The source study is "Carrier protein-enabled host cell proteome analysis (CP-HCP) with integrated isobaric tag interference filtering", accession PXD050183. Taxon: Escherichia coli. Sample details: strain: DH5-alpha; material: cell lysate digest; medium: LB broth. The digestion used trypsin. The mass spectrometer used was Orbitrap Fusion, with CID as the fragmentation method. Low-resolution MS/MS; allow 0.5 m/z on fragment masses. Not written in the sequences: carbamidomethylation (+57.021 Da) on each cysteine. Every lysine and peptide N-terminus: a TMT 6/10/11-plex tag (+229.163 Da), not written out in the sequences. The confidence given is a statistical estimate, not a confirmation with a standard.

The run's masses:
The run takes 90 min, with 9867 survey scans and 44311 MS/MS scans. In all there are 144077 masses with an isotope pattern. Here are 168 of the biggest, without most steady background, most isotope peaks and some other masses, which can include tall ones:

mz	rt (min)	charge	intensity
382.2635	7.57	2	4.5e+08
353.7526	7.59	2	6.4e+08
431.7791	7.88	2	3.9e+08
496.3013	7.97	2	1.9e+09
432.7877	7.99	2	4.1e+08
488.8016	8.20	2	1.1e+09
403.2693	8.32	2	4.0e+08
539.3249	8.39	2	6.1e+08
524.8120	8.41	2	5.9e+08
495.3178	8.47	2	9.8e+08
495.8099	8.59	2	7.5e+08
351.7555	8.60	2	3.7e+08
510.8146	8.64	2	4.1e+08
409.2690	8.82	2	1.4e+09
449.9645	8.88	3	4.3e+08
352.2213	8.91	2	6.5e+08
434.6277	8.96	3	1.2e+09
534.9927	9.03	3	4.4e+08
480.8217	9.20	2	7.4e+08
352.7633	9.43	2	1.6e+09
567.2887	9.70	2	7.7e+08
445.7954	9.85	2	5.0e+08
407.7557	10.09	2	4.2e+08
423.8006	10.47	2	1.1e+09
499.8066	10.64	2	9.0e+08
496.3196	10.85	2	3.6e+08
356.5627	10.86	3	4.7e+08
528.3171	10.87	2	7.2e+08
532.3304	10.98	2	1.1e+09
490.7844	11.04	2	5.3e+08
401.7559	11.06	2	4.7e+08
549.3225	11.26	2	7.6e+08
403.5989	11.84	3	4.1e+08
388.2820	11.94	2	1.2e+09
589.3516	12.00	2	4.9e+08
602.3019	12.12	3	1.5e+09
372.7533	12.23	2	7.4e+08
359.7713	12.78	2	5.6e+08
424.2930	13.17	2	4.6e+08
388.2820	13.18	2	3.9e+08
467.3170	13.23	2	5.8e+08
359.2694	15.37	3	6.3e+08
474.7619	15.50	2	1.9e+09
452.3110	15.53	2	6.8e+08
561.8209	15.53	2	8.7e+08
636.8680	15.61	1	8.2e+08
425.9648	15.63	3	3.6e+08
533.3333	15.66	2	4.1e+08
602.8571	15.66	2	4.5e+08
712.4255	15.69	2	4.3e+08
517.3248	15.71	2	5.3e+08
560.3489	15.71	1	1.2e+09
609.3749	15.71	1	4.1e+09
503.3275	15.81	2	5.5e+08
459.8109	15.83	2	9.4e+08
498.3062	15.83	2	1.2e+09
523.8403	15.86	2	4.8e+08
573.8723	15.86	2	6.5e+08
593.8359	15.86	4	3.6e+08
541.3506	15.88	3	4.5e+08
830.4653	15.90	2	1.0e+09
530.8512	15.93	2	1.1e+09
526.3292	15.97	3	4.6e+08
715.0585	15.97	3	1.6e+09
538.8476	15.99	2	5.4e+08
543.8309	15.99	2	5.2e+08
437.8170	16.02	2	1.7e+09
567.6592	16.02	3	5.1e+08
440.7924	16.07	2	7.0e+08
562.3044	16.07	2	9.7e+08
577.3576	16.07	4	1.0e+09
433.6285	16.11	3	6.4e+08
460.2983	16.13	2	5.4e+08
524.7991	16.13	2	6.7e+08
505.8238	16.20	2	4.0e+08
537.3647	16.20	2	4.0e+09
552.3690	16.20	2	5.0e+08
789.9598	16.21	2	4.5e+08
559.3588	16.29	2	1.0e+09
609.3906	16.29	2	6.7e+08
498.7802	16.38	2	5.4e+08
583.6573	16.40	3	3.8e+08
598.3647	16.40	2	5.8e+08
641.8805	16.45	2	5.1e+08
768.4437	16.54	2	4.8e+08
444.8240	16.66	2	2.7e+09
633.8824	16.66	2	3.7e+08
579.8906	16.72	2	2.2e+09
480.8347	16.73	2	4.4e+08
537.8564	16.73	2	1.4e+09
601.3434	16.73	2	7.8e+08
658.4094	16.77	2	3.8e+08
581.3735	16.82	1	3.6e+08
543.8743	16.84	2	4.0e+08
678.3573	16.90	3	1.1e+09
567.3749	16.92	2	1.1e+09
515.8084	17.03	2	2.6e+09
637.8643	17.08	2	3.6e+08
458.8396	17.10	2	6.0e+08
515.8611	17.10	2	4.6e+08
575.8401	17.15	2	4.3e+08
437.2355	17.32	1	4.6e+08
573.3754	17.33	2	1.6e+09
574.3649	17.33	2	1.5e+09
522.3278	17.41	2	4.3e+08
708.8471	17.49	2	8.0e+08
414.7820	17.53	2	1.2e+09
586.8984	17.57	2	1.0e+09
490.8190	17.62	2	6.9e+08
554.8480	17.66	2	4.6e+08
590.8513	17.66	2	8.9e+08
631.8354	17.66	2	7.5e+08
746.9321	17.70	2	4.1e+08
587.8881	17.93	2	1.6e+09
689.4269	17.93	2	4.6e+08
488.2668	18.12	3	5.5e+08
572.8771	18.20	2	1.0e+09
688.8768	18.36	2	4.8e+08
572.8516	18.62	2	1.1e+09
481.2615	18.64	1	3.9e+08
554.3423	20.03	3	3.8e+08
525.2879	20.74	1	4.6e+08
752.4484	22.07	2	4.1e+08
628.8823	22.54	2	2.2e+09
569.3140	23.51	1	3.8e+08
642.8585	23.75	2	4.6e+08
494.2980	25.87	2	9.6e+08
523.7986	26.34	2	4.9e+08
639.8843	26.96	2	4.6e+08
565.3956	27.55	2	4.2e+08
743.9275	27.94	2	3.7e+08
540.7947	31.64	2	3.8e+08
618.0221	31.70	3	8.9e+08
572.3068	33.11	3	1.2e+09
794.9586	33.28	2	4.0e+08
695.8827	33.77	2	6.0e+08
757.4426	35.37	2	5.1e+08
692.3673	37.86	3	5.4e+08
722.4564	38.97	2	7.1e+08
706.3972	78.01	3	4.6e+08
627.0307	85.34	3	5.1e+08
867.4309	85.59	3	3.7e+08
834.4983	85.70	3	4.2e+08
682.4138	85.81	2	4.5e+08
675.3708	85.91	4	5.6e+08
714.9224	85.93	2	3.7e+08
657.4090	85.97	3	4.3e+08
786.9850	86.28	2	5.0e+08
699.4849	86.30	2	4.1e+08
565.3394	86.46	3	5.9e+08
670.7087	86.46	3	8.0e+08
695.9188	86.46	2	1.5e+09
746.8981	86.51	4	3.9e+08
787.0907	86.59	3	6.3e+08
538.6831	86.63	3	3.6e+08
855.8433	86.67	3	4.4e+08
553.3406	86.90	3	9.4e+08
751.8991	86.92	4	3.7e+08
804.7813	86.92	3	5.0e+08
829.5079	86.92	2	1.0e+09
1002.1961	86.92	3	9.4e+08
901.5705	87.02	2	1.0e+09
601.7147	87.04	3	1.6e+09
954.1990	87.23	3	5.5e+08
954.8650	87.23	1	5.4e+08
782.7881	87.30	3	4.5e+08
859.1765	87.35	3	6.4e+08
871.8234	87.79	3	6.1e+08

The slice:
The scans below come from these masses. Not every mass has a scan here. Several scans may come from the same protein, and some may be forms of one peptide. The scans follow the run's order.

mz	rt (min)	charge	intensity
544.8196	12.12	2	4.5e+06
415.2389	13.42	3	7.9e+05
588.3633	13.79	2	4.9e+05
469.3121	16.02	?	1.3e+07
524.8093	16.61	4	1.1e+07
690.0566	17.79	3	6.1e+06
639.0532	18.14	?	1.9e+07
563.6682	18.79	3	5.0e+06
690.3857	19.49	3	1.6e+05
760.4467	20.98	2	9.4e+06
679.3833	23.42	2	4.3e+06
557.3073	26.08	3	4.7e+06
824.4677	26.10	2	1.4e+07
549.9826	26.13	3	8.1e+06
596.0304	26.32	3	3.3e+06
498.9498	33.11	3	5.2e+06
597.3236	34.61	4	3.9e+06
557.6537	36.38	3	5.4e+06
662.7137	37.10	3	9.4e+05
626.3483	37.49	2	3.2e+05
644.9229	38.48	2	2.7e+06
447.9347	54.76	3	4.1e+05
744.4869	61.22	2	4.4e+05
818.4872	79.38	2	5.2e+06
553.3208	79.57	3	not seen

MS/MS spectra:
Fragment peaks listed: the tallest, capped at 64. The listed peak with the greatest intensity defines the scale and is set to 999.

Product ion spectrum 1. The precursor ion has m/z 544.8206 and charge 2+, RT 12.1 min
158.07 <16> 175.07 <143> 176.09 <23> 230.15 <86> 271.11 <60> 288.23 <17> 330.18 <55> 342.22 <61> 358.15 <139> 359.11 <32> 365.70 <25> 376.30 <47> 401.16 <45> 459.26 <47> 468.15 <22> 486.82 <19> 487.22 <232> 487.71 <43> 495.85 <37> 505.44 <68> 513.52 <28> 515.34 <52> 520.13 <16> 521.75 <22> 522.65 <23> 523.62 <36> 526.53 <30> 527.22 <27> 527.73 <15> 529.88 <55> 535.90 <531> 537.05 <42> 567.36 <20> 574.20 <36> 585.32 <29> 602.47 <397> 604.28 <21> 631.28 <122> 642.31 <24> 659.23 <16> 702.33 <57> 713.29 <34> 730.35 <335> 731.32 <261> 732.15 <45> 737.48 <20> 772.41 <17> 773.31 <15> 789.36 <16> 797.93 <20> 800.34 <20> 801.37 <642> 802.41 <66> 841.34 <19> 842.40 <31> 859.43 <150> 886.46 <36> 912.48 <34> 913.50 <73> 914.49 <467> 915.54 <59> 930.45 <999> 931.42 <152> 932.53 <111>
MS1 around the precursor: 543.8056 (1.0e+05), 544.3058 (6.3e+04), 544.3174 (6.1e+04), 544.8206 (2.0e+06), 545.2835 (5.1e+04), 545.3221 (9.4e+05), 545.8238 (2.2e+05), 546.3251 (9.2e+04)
What each peak is:
175.07  y1
230.15  y4^2
515.34  y5
602.47  y6
731.32  y7
358.15  b1
487.22  b2
574.20  b3
631.28  b4
730.35  b5
801.37  b6
914.49  b7
271.11  y2-NH3
342.22  y3-NH3
585.32  y6-NH3
330.18  a1
459.26  a2
702.33  a5
886.46  a7
535.90  prec-H2O^2
732.15  y7 M+1
802.41  b6 M+1
915.54  b7 M+1
First choice: QESGVALR
Chance of being right: 99%

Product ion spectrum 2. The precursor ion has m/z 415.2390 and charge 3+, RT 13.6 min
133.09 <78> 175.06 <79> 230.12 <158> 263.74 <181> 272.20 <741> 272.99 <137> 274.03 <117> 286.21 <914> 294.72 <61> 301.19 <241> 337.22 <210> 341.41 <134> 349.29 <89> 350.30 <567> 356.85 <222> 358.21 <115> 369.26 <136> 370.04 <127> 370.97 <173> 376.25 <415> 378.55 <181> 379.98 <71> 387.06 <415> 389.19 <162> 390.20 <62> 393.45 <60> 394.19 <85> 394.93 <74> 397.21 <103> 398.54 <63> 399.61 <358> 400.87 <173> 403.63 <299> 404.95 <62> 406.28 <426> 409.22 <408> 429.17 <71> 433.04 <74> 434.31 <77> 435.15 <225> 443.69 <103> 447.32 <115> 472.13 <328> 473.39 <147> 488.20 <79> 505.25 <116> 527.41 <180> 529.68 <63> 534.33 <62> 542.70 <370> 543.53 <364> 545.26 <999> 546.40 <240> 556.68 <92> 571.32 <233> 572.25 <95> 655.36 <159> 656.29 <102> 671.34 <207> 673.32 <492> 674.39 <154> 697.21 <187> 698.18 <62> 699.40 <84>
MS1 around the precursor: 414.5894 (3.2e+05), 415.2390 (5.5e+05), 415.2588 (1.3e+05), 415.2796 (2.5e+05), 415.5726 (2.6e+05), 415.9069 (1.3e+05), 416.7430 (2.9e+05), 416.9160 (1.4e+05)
What each peak is:
175.06  y1
389.19  y3
488.20  y4
545.26  y5
673.32  y6
337.22  y6^2
387.06  y7^2
443.69  y8^2
358.21  b1
472.13  b2
571.32  b3
699.40  b4
350.30  b4^2
409.22  prec-H2O^3
546.40  y5 M+1
572.25  b3 M+1
674.39  y6 M+1
First choice: QNVQGVDVR
Chance of being right: 99%

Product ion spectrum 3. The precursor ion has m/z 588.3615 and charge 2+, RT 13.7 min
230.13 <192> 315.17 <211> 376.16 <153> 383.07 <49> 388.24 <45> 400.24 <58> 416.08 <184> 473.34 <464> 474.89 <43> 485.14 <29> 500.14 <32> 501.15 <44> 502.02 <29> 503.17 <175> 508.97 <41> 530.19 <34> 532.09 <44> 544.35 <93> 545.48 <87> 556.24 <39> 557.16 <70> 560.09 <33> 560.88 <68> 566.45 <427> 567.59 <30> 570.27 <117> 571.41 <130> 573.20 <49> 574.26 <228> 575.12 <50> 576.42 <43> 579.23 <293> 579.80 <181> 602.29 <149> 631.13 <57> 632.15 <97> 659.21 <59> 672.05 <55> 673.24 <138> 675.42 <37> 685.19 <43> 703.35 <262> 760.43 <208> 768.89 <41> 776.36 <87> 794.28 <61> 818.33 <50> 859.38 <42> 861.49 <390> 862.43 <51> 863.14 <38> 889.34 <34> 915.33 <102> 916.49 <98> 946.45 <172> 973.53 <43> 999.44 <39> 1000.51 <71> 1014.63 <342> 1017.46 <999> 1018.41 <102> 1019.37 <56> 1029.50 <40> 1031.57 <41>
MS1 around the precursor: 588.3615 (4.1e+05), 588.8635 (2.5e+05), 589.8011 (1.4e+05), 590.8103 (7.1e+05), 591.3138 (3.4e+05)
What each peak is:
376.16  y1
473.34  y2
574.26  y3
673.24  y4
760.43  y5
889.34  y6
416.08  b2
503.17  b3
602.29  b4
703.35  b5
556.24  y3-H2O
485.14  b3-H2O
685.19  b5-H2O
388.24  a2
579.23  prec-H2O^2
575.12  y3 M+1
First choice: GESVTPK
Chance of being right: 99%

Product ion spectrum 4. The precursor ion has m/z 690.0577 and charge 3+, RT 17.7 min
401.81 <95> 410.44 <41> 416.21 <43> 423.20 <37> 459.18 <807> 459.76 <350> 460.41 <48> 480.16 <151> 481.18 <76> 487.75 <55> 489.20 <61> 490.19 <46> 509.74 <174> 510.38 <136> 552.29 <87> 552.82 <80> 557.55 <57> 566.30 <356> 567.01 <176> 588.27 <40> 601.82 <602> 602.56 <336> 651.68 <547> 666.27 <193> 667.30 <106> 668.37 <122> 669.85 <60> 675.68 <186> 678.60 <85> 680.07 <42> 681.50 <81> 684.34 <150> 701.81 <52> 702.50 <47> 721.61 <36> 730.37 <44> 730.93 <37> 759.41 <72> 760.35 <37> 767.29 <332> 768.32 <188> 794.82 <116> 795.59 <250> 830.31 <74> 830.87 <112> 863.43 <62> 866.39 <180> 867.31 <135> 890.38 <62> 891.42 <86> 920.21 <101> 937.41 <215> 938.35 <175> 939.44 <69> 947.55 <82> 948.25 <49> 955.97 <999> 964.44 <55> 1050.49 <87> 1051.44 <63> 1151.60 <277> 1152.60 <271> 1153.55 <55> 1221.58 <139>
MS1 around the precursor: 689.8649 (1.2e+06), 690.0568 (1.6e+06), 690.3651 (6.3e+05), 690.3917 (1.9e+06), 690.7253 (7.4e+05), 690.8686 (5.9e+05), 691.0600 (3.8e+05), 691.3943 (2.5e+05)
What each peak is:
480.16  y4
666.27  y6
767.29  y7
866.39  y8
937.41  y9
1050.49  y10
1151.60  y11
401.81  b3^2
459.18  b4^2
509.74  b5^2
566.30  b6^2
601.82  b7^2
651.68  b8^2
701.81  b9^2
730.37  b10^2
794.82  b11^2
830.87  b12^2
947.55  b14^2
684.34  prec-H2O^3
667.30  y6 M+1
768.32  y7 M+1
1051.44  y10 M+1
First choice: KTNDTLAVTGEAFSR
Chance of being right: 99%

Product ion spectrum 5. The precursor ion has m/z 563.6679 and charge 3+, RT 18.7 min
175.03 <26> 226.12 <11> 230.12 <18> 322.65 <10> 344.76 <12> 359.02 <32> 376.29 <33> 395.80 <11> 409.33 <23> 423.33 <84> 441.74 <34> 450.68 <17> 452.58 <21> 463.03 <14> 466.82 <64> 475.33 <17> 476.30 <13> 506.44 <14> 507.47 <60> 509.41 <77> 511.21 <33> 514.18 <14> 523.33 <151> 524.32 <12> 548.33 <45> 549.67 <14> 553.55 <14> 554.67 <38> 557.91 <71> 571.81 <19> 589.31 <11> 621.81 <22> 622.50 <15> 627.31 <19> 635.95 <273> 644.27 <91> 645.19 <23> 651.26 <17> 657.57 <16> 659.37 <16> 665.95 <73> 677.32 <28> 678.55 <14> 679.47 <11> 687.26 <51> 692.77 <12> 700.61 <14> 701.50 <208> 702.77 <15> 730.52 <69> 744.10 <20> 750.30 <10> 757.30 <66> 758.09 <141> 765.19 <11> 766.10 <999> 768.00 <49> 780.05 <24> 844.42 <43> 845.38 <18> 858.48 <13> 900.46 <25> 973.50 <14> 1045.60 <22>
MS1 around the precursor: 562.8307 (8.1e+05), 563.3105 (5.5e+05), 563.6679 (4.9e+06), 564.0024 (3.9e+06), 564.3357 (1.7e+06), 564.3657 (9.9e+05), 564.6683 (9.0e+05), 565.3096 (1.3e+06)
What each peak is:
175.03  y1
644.27  y5
757.30  y6
844.42  y7
665.95  y9^2
423.33  b3^2
466.82  b4^2
1045.60  b5
523.33  b5^2
635.95  b7^2
701.50  b8^2
758.09  b9^2
645.19  y5 M+1
First choice: EKESLPQMLR
Chance of being right: 99%

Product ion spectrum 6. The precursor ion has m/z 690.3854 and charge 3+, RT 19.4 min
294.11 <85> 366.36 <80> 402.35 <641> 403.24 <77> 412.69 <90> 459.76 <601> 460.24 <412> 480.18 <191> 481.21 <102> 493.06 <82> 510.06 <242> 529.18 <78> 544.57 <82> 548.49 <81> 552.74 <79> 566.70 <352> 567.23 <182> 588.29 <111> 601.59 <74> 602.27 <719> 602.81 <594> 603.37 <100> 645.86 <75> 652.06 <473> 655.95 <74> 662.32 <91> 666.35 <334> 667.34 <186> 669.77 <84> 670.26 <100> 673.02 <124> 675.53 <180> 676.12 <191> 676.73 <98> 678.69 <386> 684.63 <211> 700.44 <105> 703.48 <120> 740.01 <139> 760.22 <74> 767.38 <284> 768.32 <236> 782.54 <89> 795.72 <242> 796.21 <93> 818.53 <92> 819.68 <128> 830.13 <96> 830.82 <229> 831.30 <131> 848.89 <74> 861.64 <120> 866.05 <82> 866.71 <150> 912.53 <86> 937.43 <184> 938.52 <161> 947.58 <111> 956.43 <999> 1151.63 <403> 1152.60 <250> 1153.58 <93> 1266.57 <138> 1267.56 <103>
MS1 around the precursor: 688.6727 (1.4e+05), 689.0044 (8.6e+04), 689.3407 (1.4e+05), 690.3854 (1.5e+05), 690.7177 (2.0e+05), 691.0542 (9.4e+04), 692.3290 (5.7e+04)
Compared with scan 4, the neutral mass is about 0.98 Da heavier. Recurring here: scan 4's b7^2, b8^2, b12^2, y4, y6, y7, y9 and y11.
What each peak is:
480.18  y4
666.35  y6
767.38  y7
937.43  y9
1151.63  y11
1266.57  y12
402.35  b3^2
459.76  b4^2
566.70  b6^2
602.27  b7^2
652.06  b8^2
795.72  b11^2
831.30  b12^2
684.63  prec-H2O^3
667.34  y6 M+1
1152.60  y11 M+1
1267.56  y12 M+1
First choice: KTN(+0.98)DTLAVTGEAFSR
Chance of being right: 98%

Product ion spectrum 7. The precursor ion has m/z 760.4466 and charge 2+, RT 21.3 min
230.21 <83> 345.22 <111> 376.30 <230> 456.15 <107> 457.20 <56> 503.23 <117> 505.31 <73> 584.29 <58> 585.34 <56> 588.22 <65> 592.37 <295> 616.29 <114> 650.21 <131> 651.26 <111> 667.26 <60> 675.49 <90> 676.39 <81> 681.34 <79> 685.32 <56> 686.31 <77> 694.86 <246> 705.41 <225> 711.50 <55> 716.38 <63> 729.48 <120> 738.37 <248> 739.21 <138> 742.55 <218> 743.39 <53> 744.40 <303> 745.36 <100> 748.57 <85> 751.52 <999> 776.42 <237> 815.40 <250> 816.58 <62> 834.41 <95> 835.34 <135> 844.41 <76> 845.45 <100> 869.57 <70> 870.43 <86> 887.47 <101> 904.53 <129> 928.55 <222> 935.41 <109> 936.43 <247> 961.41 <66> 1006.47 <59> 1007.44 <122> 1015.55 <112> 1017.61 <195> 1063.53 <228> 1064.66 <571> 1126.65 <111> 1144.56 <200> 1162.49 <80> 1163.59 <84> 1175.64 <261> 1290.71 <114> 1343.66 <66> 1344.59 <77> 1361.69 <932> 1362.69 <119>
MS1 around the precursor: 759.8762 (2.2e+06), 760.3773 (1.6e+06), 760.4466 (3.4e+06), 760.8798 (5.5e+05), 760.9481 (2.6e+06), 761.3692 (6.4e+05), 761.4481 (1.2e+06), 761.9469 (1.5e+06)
What each peak is:
376.30  y1
505.31  y2
592.37  y3
705.41  y4
776.42  y5
904.53  y6
1017.61  y7
1175.64  y9
345.22  b1
503.23  b3
616.29  b4
744.40  b5
815.40  b6
928.55  b7
1015.55  b8
1144.56  b9
887.47  y6-NH3
1126.65  b9-H2O
716.38  a5
751.52  prec-H2O^2
745.36  b5 M+1
816.58  b6 M+1
First choice: DGTLQALSEK
Chance of being right: 99%

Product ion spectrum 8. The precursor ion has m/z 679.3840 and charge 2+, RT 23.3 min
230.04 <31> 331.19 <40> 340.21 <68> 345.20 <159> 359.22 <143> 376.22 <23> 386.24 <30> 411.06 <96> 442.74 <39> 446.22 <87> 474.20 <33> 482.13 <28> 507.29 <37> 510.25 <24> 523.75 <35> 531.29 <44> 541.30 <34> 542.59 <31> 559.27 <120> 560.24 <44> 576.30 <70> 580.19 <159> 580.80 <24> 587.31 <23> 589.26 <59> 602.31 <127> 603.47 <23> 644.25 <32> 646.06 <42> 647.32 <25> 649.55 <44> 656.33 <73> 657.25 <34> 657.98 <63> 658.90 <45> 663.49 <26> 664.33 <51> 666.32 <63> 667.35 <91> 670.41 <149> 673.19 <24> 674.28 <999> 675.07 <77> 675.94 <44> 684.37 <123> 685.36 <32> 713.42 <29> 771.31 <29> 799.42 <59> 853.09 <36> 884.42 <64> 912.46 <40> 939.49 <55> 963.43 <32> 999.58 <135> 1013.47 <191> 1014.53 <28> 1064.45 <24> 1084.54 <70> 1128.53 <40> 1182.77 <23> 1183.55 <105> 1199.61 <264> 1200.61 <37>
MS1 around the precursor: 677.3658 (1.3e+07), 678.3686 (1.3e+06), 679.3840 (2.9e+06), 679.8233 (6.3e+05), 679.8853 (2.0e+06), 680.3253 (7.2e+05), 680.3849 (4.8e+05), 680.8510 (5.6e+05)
What each peak is:
345.20  y3
474.20  y4
587.31  y5
684.37  y6
799.42  y7
912.46  y8
999.58  y9
359.22  b1
446.22  b2
559.27  b3
674.28  b4
771.31  b5
884.42  b6
1013.47  b7
1084.54  b8
1183.55  b9
666.32  y6-H2O
667.35  y6-NH3
541.30  b3-H2O
656.33  b4-H2O
331.19  a1
531.29  a3
670.41  prec-H2O^2
560.24  b3 M+1
657.25  b4-H2O M+1
685.36  y6 M+1
1014.53  b7 M+1
First choice: ESIDPIEAVR
Chance of being right: 99%

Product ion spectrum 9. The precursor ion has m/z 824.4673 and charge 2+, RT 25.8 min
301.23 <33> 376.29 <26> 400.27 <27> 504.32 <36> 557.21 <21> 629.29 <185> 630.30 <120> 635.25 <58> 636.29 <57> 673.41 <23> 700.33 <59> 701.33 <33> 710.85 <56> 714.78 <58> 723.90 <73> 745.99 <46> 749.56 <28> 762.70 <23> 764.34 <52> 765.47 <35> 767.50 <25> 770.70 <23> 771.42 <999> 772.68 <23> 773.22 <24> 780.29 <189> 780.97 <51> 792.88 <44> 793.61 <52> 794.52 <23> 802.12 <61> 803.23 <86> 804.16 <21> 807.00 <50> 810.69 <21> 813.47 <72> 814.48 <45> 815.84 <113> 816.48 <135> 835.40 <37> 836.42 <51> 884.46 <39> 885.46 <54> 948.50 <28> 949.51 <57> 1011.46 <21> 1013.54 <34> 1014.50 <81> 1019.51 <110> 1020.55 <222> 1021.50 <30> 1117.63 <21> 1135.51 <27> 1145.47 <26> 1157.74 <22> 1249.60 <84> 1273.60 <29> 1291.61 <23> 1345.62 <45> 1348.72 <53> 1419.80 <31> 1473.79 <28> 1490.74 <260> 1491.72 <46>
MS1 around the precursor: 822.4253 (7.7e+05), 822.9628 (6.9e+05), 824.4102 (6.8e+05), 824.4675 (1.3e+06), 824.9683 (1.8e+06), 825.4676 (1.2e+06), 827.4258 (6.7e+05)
What each peak is:
376.29  y1
504.32  y2
635.25  y3
764.34  y4
835.40  y5
948.50  y6
1019.51  y7
301.23  b1
400.27  b2
629.29  b4
700.33  b5
813.47  b6
884.46  b7
1013.54  b8
701.33  b5 M+1
814.48  b6 M+1
First choice: AVNDAIAEMQK
Chance of being right: 99%

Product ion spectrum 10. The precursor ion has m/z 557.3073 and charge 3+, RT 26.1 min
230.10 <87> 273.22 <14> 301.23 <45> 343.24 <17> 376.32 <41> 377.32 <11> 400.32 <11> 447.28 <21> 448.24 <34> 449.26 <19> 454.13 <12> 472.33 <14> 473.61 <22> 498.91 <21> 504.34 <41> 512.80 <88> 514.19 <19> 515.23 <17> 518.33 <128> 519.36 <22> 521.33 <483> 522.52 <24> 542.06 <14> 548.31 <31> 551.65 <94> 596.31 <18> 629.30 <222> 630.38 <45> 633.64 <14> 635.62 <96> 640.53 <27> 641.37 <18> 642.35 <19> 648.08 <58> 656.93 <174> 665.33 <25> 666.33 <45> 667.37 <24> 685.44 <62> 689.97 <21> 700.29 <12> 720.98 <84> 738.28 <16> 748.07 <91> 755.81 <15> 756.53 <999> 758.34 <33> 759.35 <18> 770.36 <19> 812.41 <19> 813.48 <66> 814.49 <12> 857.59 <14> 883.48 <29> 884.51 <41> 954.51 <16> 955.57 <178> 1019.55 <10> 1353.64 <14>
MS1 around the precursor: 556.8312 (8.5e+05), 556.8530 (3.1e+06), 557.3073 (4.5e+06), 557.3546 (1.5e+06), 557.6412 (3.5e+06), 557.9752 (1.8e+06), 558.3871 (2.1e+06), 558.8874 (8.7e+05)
Compared with scan 9, the neutral mass is about 21.98 Da heavier. The peaks in common include scan 9's b1, b2, b4, b6, b7, y1 and y2.
What each peak is:
376.32  y1
504.34  y2
521.33  y7^2
685.44  y10^2
301.23  b1
400.32  b2
629.30  b4
813.48  b6
884.51  b7
518.33  b8^2
648.08  b10^2
635.62  y9^2 or y3
551.65  prec-H2O^3
377.32  y1 M+1
630.38  b4 M+1
814.49  b6 M+1
First choice: AVNDAIAEMQK with a sodium ion in place of a proton (+21.982 Da) (unlocalised)
Chance of being right: 90%

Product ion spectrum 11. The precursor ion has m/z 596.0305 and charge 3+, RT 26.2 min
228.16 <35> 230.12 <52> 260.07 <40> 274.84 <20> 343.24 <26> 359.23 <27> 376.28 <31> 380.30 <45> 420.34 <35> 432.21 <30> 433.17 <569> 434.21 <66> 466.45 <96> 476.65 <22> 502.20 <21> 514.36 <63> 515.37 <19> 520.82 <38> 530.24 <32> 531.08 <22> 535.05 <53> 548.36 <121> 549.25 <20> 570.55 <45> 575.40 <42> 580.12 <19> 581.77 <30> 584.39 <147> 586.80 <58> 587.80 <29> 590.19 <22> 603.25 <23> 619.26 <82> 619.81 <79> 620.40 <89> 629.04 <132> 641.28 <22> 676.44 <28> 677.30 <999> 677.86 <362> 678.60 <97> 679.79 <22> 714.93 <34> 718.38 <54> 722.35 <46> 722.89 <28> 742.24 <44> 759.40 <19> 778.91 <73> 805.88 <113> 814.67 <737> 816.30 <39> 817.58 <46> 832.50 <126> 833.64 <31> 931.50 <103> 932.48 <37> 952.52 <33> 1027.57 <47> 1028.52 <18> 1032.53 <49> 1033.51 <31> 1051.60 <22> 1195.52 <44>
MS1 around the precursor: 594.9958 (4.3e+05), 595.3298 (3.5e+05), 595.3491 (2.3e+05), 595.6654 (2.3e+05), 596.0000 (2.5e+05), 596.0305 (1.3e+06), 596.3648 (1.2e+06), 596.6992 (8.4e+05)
What each peak is:
376.28  y1
433.17  y2
548.36  y3
619.26  y4
718.38  y5
817.58  y6
1027.57  y8
514.36  y8^2
722.35  y11^2
343.24  b1
603.25  b3
759.40  b4
584.39  b8^2
619.81  b9^2
677.30  b10^2
359.23  y1-NH3
530.24  y3-H2O
434.21  y2 M+1
549.25  y3 M+1
1028.52  y8 M+1
First choice: LMERPIVVAN(+0.98)GK
Chance of being right: 99%

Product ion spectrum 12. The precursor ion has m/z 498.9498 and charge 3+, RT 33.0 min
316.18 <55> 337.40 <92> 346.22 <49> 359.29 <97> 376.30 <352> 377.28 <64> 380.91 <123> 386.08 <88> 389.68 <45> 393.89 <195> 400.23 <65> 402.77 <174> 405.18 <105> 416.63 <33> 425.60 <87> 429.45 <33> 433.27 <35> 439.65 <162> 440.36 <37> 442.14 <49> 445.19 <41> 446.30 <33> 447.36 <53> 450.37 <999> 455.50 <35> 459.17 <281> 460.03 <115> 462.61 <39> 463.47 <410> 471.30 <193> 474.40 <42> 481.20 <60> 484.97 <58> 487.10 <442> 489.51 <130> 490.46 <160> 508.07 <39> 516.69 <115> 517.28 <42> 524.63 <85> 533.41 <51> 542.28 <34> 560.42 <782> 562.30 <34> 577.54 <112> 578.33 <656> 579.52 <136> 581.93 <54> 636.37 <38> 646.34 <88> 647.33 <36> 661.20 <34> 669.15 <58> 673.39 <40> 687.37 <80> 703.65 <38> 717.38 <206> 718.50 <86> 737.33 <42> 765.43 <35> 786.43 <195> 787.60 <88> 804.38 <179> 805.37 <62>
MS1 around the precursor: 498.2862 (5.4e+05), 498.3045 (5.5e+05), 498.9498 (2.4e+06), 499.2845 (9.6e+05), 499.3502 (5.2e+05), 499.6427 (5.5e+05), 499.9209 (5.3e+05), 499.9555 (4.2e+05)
What each peak is:
376.30  y1
463.47  y2
578.33  y3
646.34  b4
717.38  b5
804.38  b6
402.77  b6^2
459.17  b7^2
516.69  b8^2
560.42  b9^2
673.39  y4-H2O
380.91  y5-H2O^2
786.43  b6-H2O
393.89  b6-H2O^2
450.37  b7-H2O^2
359.29  b5^2 or y1-NH3
377.28  y1 M+1
579.52  y3 M+1
647.33  b4 M+1
718.50  b5 M+1
787.60  b6-H2O M+1
805.37  b6 M+1
First choice: DGMLASLDSK
Chance of being right: 99%

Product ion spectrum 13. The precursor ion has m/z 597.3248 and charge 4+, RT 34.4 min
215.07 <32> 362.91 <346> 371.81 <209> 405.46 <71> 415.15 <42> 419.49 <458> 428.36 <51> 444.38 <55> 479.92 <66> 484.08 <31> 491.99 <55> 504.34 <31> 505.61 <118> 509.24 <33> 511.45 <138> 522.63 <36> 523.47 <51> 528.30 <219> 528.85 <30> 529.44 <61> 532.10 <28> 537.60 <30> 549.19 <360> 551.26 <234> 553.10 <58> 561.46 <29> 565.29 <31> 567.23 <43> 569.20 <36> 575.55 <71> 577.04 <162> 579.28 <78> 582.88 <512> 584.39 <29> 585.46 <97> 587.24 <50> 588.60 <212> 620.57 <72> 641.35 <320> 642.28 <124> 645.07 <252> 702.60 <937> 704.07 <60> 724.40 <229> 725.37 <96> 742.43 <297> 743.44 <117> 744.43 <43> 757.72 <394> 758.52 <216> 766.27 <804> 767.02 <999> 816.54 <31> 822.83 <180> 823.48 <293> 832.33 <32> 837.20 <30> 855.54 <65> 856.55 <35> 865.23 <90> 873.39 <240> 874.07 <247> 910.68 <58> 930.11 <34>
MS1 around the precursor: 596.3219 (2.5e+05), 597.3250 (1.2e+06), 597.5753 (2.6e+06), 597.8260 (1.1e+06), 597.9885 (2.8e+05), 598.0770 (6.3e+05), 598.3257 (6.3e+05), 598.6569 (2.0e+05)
What each peak is:
567.23  y5
587.24  y10^2
645.07  y11^2
702.60  y12^2
766.27  y13^2
822.83  y14^2
549.19  y14^3
873.39  y15^2
582.88  y15^3
930.11  y16^2
415.15  b2
528.30  b3
641.35  b4
742.43  b5
371.81  b5^2
855.54  b6
910.68  b14^2
724.40  b5-H2O
511.45  y13^3 or b3-NH3
642.28  b4 M+1
725.37  b5-H2O M+1
743.44  b5 M+1
856.55  b6 M+1
First choice: QGLITLQDDELHINPAHSR
Chance of being right: 99%

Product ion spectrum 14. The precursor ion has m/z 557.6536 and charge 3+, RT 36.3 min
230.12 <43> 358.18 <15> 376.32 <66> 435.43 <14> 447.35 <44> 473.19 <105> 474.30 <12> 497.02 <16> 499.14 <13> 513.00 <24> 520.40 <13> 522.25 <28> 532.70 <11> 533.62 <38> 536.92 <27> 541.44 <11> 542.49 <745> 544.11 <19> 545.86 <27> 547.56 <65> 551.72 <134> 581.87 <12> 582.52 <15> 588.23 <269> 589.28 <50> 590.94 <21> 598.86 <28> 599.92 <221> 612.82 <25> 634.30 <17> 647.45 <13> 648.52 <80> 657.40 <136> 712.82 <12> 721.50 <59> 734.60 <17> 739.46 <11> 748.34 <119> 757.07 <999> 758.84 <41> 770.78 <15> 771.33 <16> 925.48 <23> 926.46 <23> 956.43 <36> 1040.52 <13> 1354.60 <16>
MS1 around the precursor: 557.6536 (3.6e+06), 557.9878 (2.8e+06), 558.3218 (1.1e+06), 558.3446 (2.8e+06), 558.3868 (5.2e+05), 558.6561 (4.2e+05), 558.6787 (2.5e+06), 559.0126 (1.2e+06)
What each peak is:
376.32  y1
588.23  y3
542.49  b8^2
648.52  b10^2
657.40  a4
473.19  y2 or b2
599.92  y9^2 or b9^2
589.28  y3 M+1
First choice: SRPDAVDLDPK
Chance of being right: 35%

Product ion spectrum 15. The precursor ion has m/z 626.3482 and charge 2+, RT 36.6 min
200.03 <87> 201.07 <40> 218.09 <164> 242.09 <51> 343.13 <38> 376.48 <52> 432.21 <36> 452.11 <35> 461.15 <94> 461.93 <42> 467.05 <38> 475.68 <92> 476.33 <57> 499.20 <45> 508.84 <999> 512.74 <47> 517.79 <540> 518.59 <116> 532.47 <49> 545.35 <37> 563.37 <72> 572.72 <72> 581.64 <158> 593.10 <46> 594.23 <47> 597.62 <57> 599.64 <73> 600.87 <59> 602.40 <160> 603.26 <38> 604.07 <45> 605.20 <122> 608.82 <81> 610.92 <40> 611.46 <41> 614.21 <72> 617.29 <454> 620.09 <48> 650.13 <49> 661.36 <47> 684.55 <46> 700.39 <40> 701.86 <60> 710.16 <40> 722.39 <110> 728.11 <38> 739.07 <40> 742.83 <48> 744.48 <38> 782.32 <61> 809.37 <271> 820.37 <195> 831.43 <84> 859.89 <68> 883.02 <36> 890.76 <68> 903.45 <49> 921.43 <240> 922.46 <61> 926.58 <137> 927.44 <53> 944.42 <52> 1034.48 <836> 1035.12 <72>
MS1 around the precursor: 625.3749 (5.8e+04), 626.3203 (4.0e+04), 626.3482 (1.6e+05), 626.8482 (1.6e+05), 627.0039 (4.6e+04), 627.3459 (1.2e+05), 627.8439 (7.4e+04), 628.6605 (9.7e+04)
What each peak is:
218.09  y2
432.21  y4
563.37  y5
602.40  b4
820.37  b6
1034.48  b8
200.03  y2-H2O
461.15  a3
661.36  a5
921.43  y9 or b7
617.29  prec-H2O^2
603.26  b4 M+1
First choice: TGTLSMTIQA
Chance of being right: 98%

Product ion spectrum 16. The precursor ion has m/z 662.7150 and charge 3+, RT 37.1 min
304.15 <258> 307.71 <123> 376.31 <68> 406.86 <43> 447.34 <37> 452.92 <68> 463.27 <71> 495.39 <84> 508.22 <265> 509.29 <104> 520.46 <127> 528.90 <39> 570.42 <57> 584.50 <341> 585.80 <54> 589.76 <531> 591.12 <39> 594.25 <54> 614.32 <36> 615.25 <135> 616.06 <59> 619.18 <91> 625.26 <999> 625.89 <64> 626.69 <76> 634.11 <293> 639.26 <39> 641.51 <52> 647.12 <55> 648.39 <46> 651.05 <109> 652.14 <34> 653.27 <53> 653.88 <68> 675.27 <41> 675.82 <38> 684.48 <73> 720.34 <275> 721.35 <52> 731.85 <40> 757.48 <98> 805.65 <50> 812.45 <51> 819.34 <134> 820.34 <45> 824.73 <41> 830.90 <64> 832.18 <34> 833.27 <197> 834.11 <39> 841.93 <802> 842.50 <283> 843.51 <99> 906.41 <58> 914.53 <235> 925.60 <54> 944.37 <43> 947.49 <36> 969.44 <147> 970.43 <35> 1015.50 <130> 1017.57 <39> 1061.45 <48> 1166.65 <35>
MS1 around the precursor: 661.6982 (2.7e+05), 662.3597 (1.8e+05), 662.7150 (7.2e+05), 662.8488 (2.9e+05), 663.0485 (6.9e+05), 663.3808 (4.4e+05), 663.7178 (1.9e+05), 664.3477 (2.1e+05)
What each peak is:
304.15  y2
619.18  y5
720.34  y6
819.34  y7
947.49  y8
1061.45  y9
614.32  b3
307.71  b3^2
812.45  b5
925.60  b6
520.46  b7^2
584.50  b8^2
634.11  b9^2
684.48  b10^2
841.93  b13^2
625.26  b9-H2O^2 or b9-NH3^2
721.35  y6 M+1
820.34  y7 M+1
First choice: RIDVVINQVTISDER
Chance of being right: 99%

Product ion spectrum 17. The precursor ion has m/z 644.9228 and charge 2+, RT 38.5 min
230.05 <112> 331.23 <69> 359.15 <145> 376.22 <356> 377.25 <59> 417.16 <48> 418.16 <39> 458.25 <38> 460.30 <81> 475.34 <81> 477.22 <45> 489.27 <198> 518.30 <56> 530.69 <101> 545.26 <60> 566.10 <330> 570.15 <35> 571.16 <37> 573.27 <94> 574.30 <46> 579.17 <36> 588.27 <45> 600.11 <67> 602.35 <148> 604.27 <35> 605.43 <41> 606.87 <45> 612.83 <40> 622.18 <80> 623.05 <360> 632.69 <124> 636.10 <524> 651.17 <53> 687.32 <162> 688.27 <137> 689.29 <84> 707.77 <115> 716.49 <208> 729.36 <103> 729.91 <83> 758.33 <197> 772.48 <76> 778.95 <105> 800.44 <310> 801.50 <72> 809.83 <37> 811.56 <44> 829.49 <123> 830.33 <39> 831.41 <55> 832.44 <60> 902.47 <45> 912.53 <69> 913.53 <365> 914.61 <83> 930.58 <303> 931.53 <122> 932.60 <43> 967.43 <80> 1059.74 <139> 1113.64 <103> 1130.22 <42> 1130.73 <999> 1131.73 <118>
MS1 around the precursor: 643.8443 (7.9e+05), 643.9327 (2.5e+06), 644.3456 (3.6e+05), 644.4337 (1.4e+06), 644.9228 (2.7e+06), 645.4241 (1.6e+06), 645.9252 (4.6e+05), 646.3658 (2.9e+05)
What each peak is:
376.22  y1
489.27  y2
602.35  y3
716.49  y4
829.49  y5
930.58  y6
359.15  b1
460.30  b2
573.27  b3
687.32  b4
800.44  b5
913.53  b6
811.56  y5-H2O
912.53  y6-H2O
331.23  a1
545.26  a3
772.48  a5
636.10  prec-H2O^2
377.25  y1 M+1
574.30  b3 M+1
801.50  b5 M+1
830.33  y5 M+1
914.61  b6 M+1
931.53  y6 M+1
First choice: ETLNLLK
Chance of being right: 99%

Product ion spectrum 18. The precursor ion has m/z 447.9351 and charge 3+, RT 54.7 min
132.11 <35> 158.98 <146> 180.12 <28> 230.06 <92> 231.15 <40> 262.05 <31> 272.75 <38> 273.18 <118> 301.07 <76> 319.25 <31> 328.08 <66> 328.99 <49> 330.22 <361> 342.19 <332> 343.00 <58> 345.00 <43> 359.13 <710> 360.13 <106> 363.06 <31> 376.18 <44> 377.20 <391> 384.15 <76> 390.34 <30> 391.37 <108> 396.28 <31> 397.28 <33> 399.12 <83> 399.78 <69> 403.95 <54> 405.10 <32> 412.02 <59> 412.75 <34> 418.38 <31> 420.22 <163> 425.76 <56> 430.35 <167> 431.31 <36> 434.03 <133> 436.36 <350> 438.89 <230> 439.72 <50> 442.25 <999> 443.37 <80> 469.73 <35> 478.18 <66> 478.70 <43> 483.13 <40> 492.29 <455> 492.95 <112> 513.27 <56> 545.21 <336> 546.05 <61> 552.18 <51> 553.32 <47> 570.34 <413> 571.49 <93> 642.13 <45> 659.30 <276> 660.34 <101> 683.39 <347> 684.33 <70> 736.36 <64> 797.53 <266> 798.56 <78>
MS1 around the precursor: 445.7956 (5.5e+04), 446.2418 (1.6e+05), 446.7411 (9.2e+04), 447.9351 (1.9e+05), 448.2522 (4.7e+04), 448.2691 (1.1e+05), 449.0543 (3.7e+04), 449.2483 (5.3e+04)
What each peak is: no assignments
First choice: no confident match

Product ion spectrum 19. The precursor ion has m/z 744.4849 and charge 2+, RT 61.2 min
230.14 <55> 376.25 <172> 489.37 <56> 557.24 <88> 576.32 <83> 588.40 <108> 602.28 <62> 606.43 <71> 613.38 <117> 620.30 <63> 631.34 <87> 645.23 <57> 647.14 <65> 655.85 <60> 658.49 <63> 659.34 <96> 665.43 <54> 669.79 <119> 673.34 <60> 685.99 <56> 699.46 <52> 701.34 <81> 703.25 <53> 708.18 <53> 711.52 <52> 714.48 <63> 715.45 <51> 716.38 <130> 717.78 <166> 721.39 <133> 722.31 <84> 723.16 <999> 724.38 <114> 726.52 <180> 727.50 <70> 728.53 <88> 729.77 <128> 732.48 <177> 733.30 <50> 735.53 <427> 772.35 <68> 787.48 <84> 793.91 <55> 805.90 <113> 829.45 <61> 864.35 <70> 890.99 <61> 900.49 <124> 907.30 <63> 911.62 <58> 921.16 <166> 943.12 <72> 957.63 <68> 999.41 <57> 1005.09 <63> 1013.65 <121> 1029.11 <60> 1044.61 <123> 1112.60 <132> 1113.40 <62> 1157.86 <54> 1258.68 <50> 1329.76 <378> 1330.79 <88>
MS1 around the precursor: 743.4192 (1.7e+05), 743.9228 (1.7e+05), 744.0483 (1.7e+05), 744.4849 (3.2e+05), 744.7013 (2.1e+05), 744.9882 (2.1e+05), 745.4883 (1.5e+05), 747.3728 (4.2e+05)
What each peak is:
376.25  y1
659.34  y4
787.48  y5
957.63  y7
1044.61  y8
701.34  b5
829.45  b6
1013.65  b8
1112.60  b9
588.40  y3 or b4
900.49  b7 or y6
735.53  prec-H2O^2
1113.40  b9 M+1
First choice: TISGIQALVK
Chance of being right: 99%

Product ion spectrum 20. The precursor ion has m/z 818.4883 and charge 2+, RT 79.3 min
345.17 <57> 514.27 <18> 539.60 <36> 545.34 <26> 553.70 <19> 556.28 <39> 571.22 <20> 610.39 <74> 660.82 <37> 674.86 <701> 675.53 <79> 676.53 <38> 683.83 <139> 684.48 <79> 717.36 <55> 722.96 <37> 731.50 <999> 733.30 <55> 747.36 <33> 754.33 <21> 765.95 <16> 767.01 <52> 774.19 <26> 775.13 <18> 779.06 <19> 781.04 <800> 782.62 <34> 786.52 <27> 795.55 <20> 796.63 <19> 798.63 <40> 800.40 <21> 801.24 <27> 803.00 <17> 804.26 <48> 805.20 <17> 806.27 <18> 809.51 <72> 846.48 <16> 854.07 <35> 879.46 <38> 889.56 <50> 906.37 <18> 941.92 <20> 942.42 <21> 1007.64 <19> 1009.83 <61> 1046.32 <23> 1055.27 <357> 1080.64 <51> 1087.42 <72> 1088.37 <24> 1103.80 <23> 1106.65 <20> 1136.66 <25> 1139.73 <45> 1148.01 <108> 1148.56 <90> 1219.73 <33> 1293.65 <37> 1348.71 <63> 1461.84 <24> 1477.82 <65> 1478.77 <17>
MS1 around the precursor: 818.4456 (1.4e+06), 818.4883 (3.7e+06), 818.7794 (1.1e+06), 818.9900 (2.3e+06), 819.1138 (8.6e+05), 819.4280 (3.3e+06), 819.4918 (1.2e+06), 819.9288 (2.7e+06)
What each peak is:
1080.64  y10
1293.65  y12
556.28  b3
879.46  b6
1106.65  b8
1219.73  b9
1348.71  b10
674.86  b10^2
1461.84  b11
731.50  b11^2
781.04  b12^2
733.30  b5-NH3
809.51  prec-H2O^2
First choice: IGRPPEQVLEIVG
Chance of being right: 95%

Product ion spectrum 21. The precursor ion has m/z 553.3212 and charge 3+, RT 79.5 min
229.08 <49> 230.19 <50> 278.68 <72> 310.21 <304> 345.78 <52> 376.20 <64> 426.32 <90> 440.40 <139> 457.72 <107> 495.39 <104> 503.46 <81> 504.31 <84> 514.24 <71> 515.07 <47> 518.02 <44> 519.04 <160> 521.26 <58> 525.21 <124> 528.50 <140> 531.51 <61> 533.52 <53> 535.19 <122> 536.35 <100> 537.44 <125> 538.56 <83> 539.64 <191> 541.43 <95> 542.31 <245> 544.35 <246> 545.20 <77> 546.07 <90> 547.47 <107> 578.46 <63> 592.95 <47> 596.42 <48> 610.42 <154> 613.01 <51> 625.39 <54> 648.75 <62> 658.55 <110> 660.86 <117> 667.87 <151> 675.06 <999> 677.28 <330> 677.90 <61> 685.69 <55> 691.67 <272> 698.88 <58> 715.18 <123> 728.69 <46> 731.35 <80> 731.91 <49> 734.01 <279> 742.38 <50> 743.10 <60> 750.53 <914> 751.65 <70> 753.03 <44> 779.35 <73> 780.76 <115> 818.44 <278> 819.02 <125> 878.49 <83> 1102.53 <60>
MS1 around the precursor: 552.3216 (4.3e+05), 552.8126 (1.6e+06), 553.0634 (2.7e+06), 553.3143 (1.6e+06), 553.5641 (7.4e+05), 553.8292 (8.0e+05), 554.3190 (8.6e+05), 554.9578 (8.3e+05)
What each peak is: no assignments
First choice: none found

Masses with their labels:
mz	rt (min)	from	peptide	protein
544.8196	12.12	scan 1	QESGVALR	tcyJ
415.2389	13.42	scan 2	QNVQGVDVR	tcyJ
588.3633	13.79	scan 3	GESVTPK	gntR
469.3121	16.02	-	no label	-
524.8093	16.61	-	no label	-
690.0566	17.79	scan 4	KTNDTLAVTGEAFSR	tcyJ
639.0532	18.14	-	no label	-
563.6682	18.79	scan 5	EKESLPQMLR	plsB
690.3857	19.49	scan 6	KTN(+0.98)DTLAVTGEAFSR	tcyJ
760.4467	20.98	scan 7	DGTLQALSEK	tcyJ
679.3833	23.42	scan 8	ESIDPIEAVR	plsB
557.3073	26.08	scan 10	AVNDAIAEMQK and a sodium ion in place of a proton (+21.982 Da), position not fixed by the fragments	tcyJ
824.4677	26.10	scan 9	AVNDAIAEMQK	tcyJ
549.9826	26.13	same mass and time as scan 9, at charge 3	AVNDAIAEMQK	tcyJ
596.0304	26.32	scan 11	LMERPIVVAN(+0.98)GK	yfgD
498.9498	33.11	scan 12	DGMLASLDSK	tcyJ
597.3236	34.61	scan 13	QGLITLQDDELHINPAHSR	plsB
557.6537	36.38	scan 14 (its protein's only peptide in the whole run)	SRPDAVDLDPK (only a guess)	mrr, if the peptide is right (rests on one peptide)
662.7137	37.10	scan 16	RIDVVINQVTISDER	tcyJ
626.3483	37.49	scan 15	TGTLSMTIQA	plsB
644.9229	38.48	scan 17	ETLNLLK	yfgD
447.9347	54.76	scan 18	no label	-
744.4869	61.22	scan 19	TISGIQALVK	tcyJ
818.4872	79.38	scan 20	IGRPPEQVLEIVG	yfgD
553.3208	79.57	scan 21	no label	-

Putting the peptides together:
- Scans 1, 2, 4, 6, 7, 9, 10, 12, 16 and 19: 8 peptides of L-cystine-binding protein TcyJ (tcyJ, P0AEM9). These scans cover residues 90-114, 125-134, 166-174, 207-229 and 238-258 of its 266 residues.
- Scans 5, 8, 13 and 15: 4 peptides of Glycerol-3-phosphate acyltransferase (plsB, P0A7A7). These scans cover residues 399-408, 445-454, 488-497 and 676-694 of its 807 residues.
- Scans 11, 17 and 20: 3 peptides of Uncharacterized protein YfgD (yfgD, P76569). These scans cover residues 18-24, 93-104 and 107-119 of its 119 residues.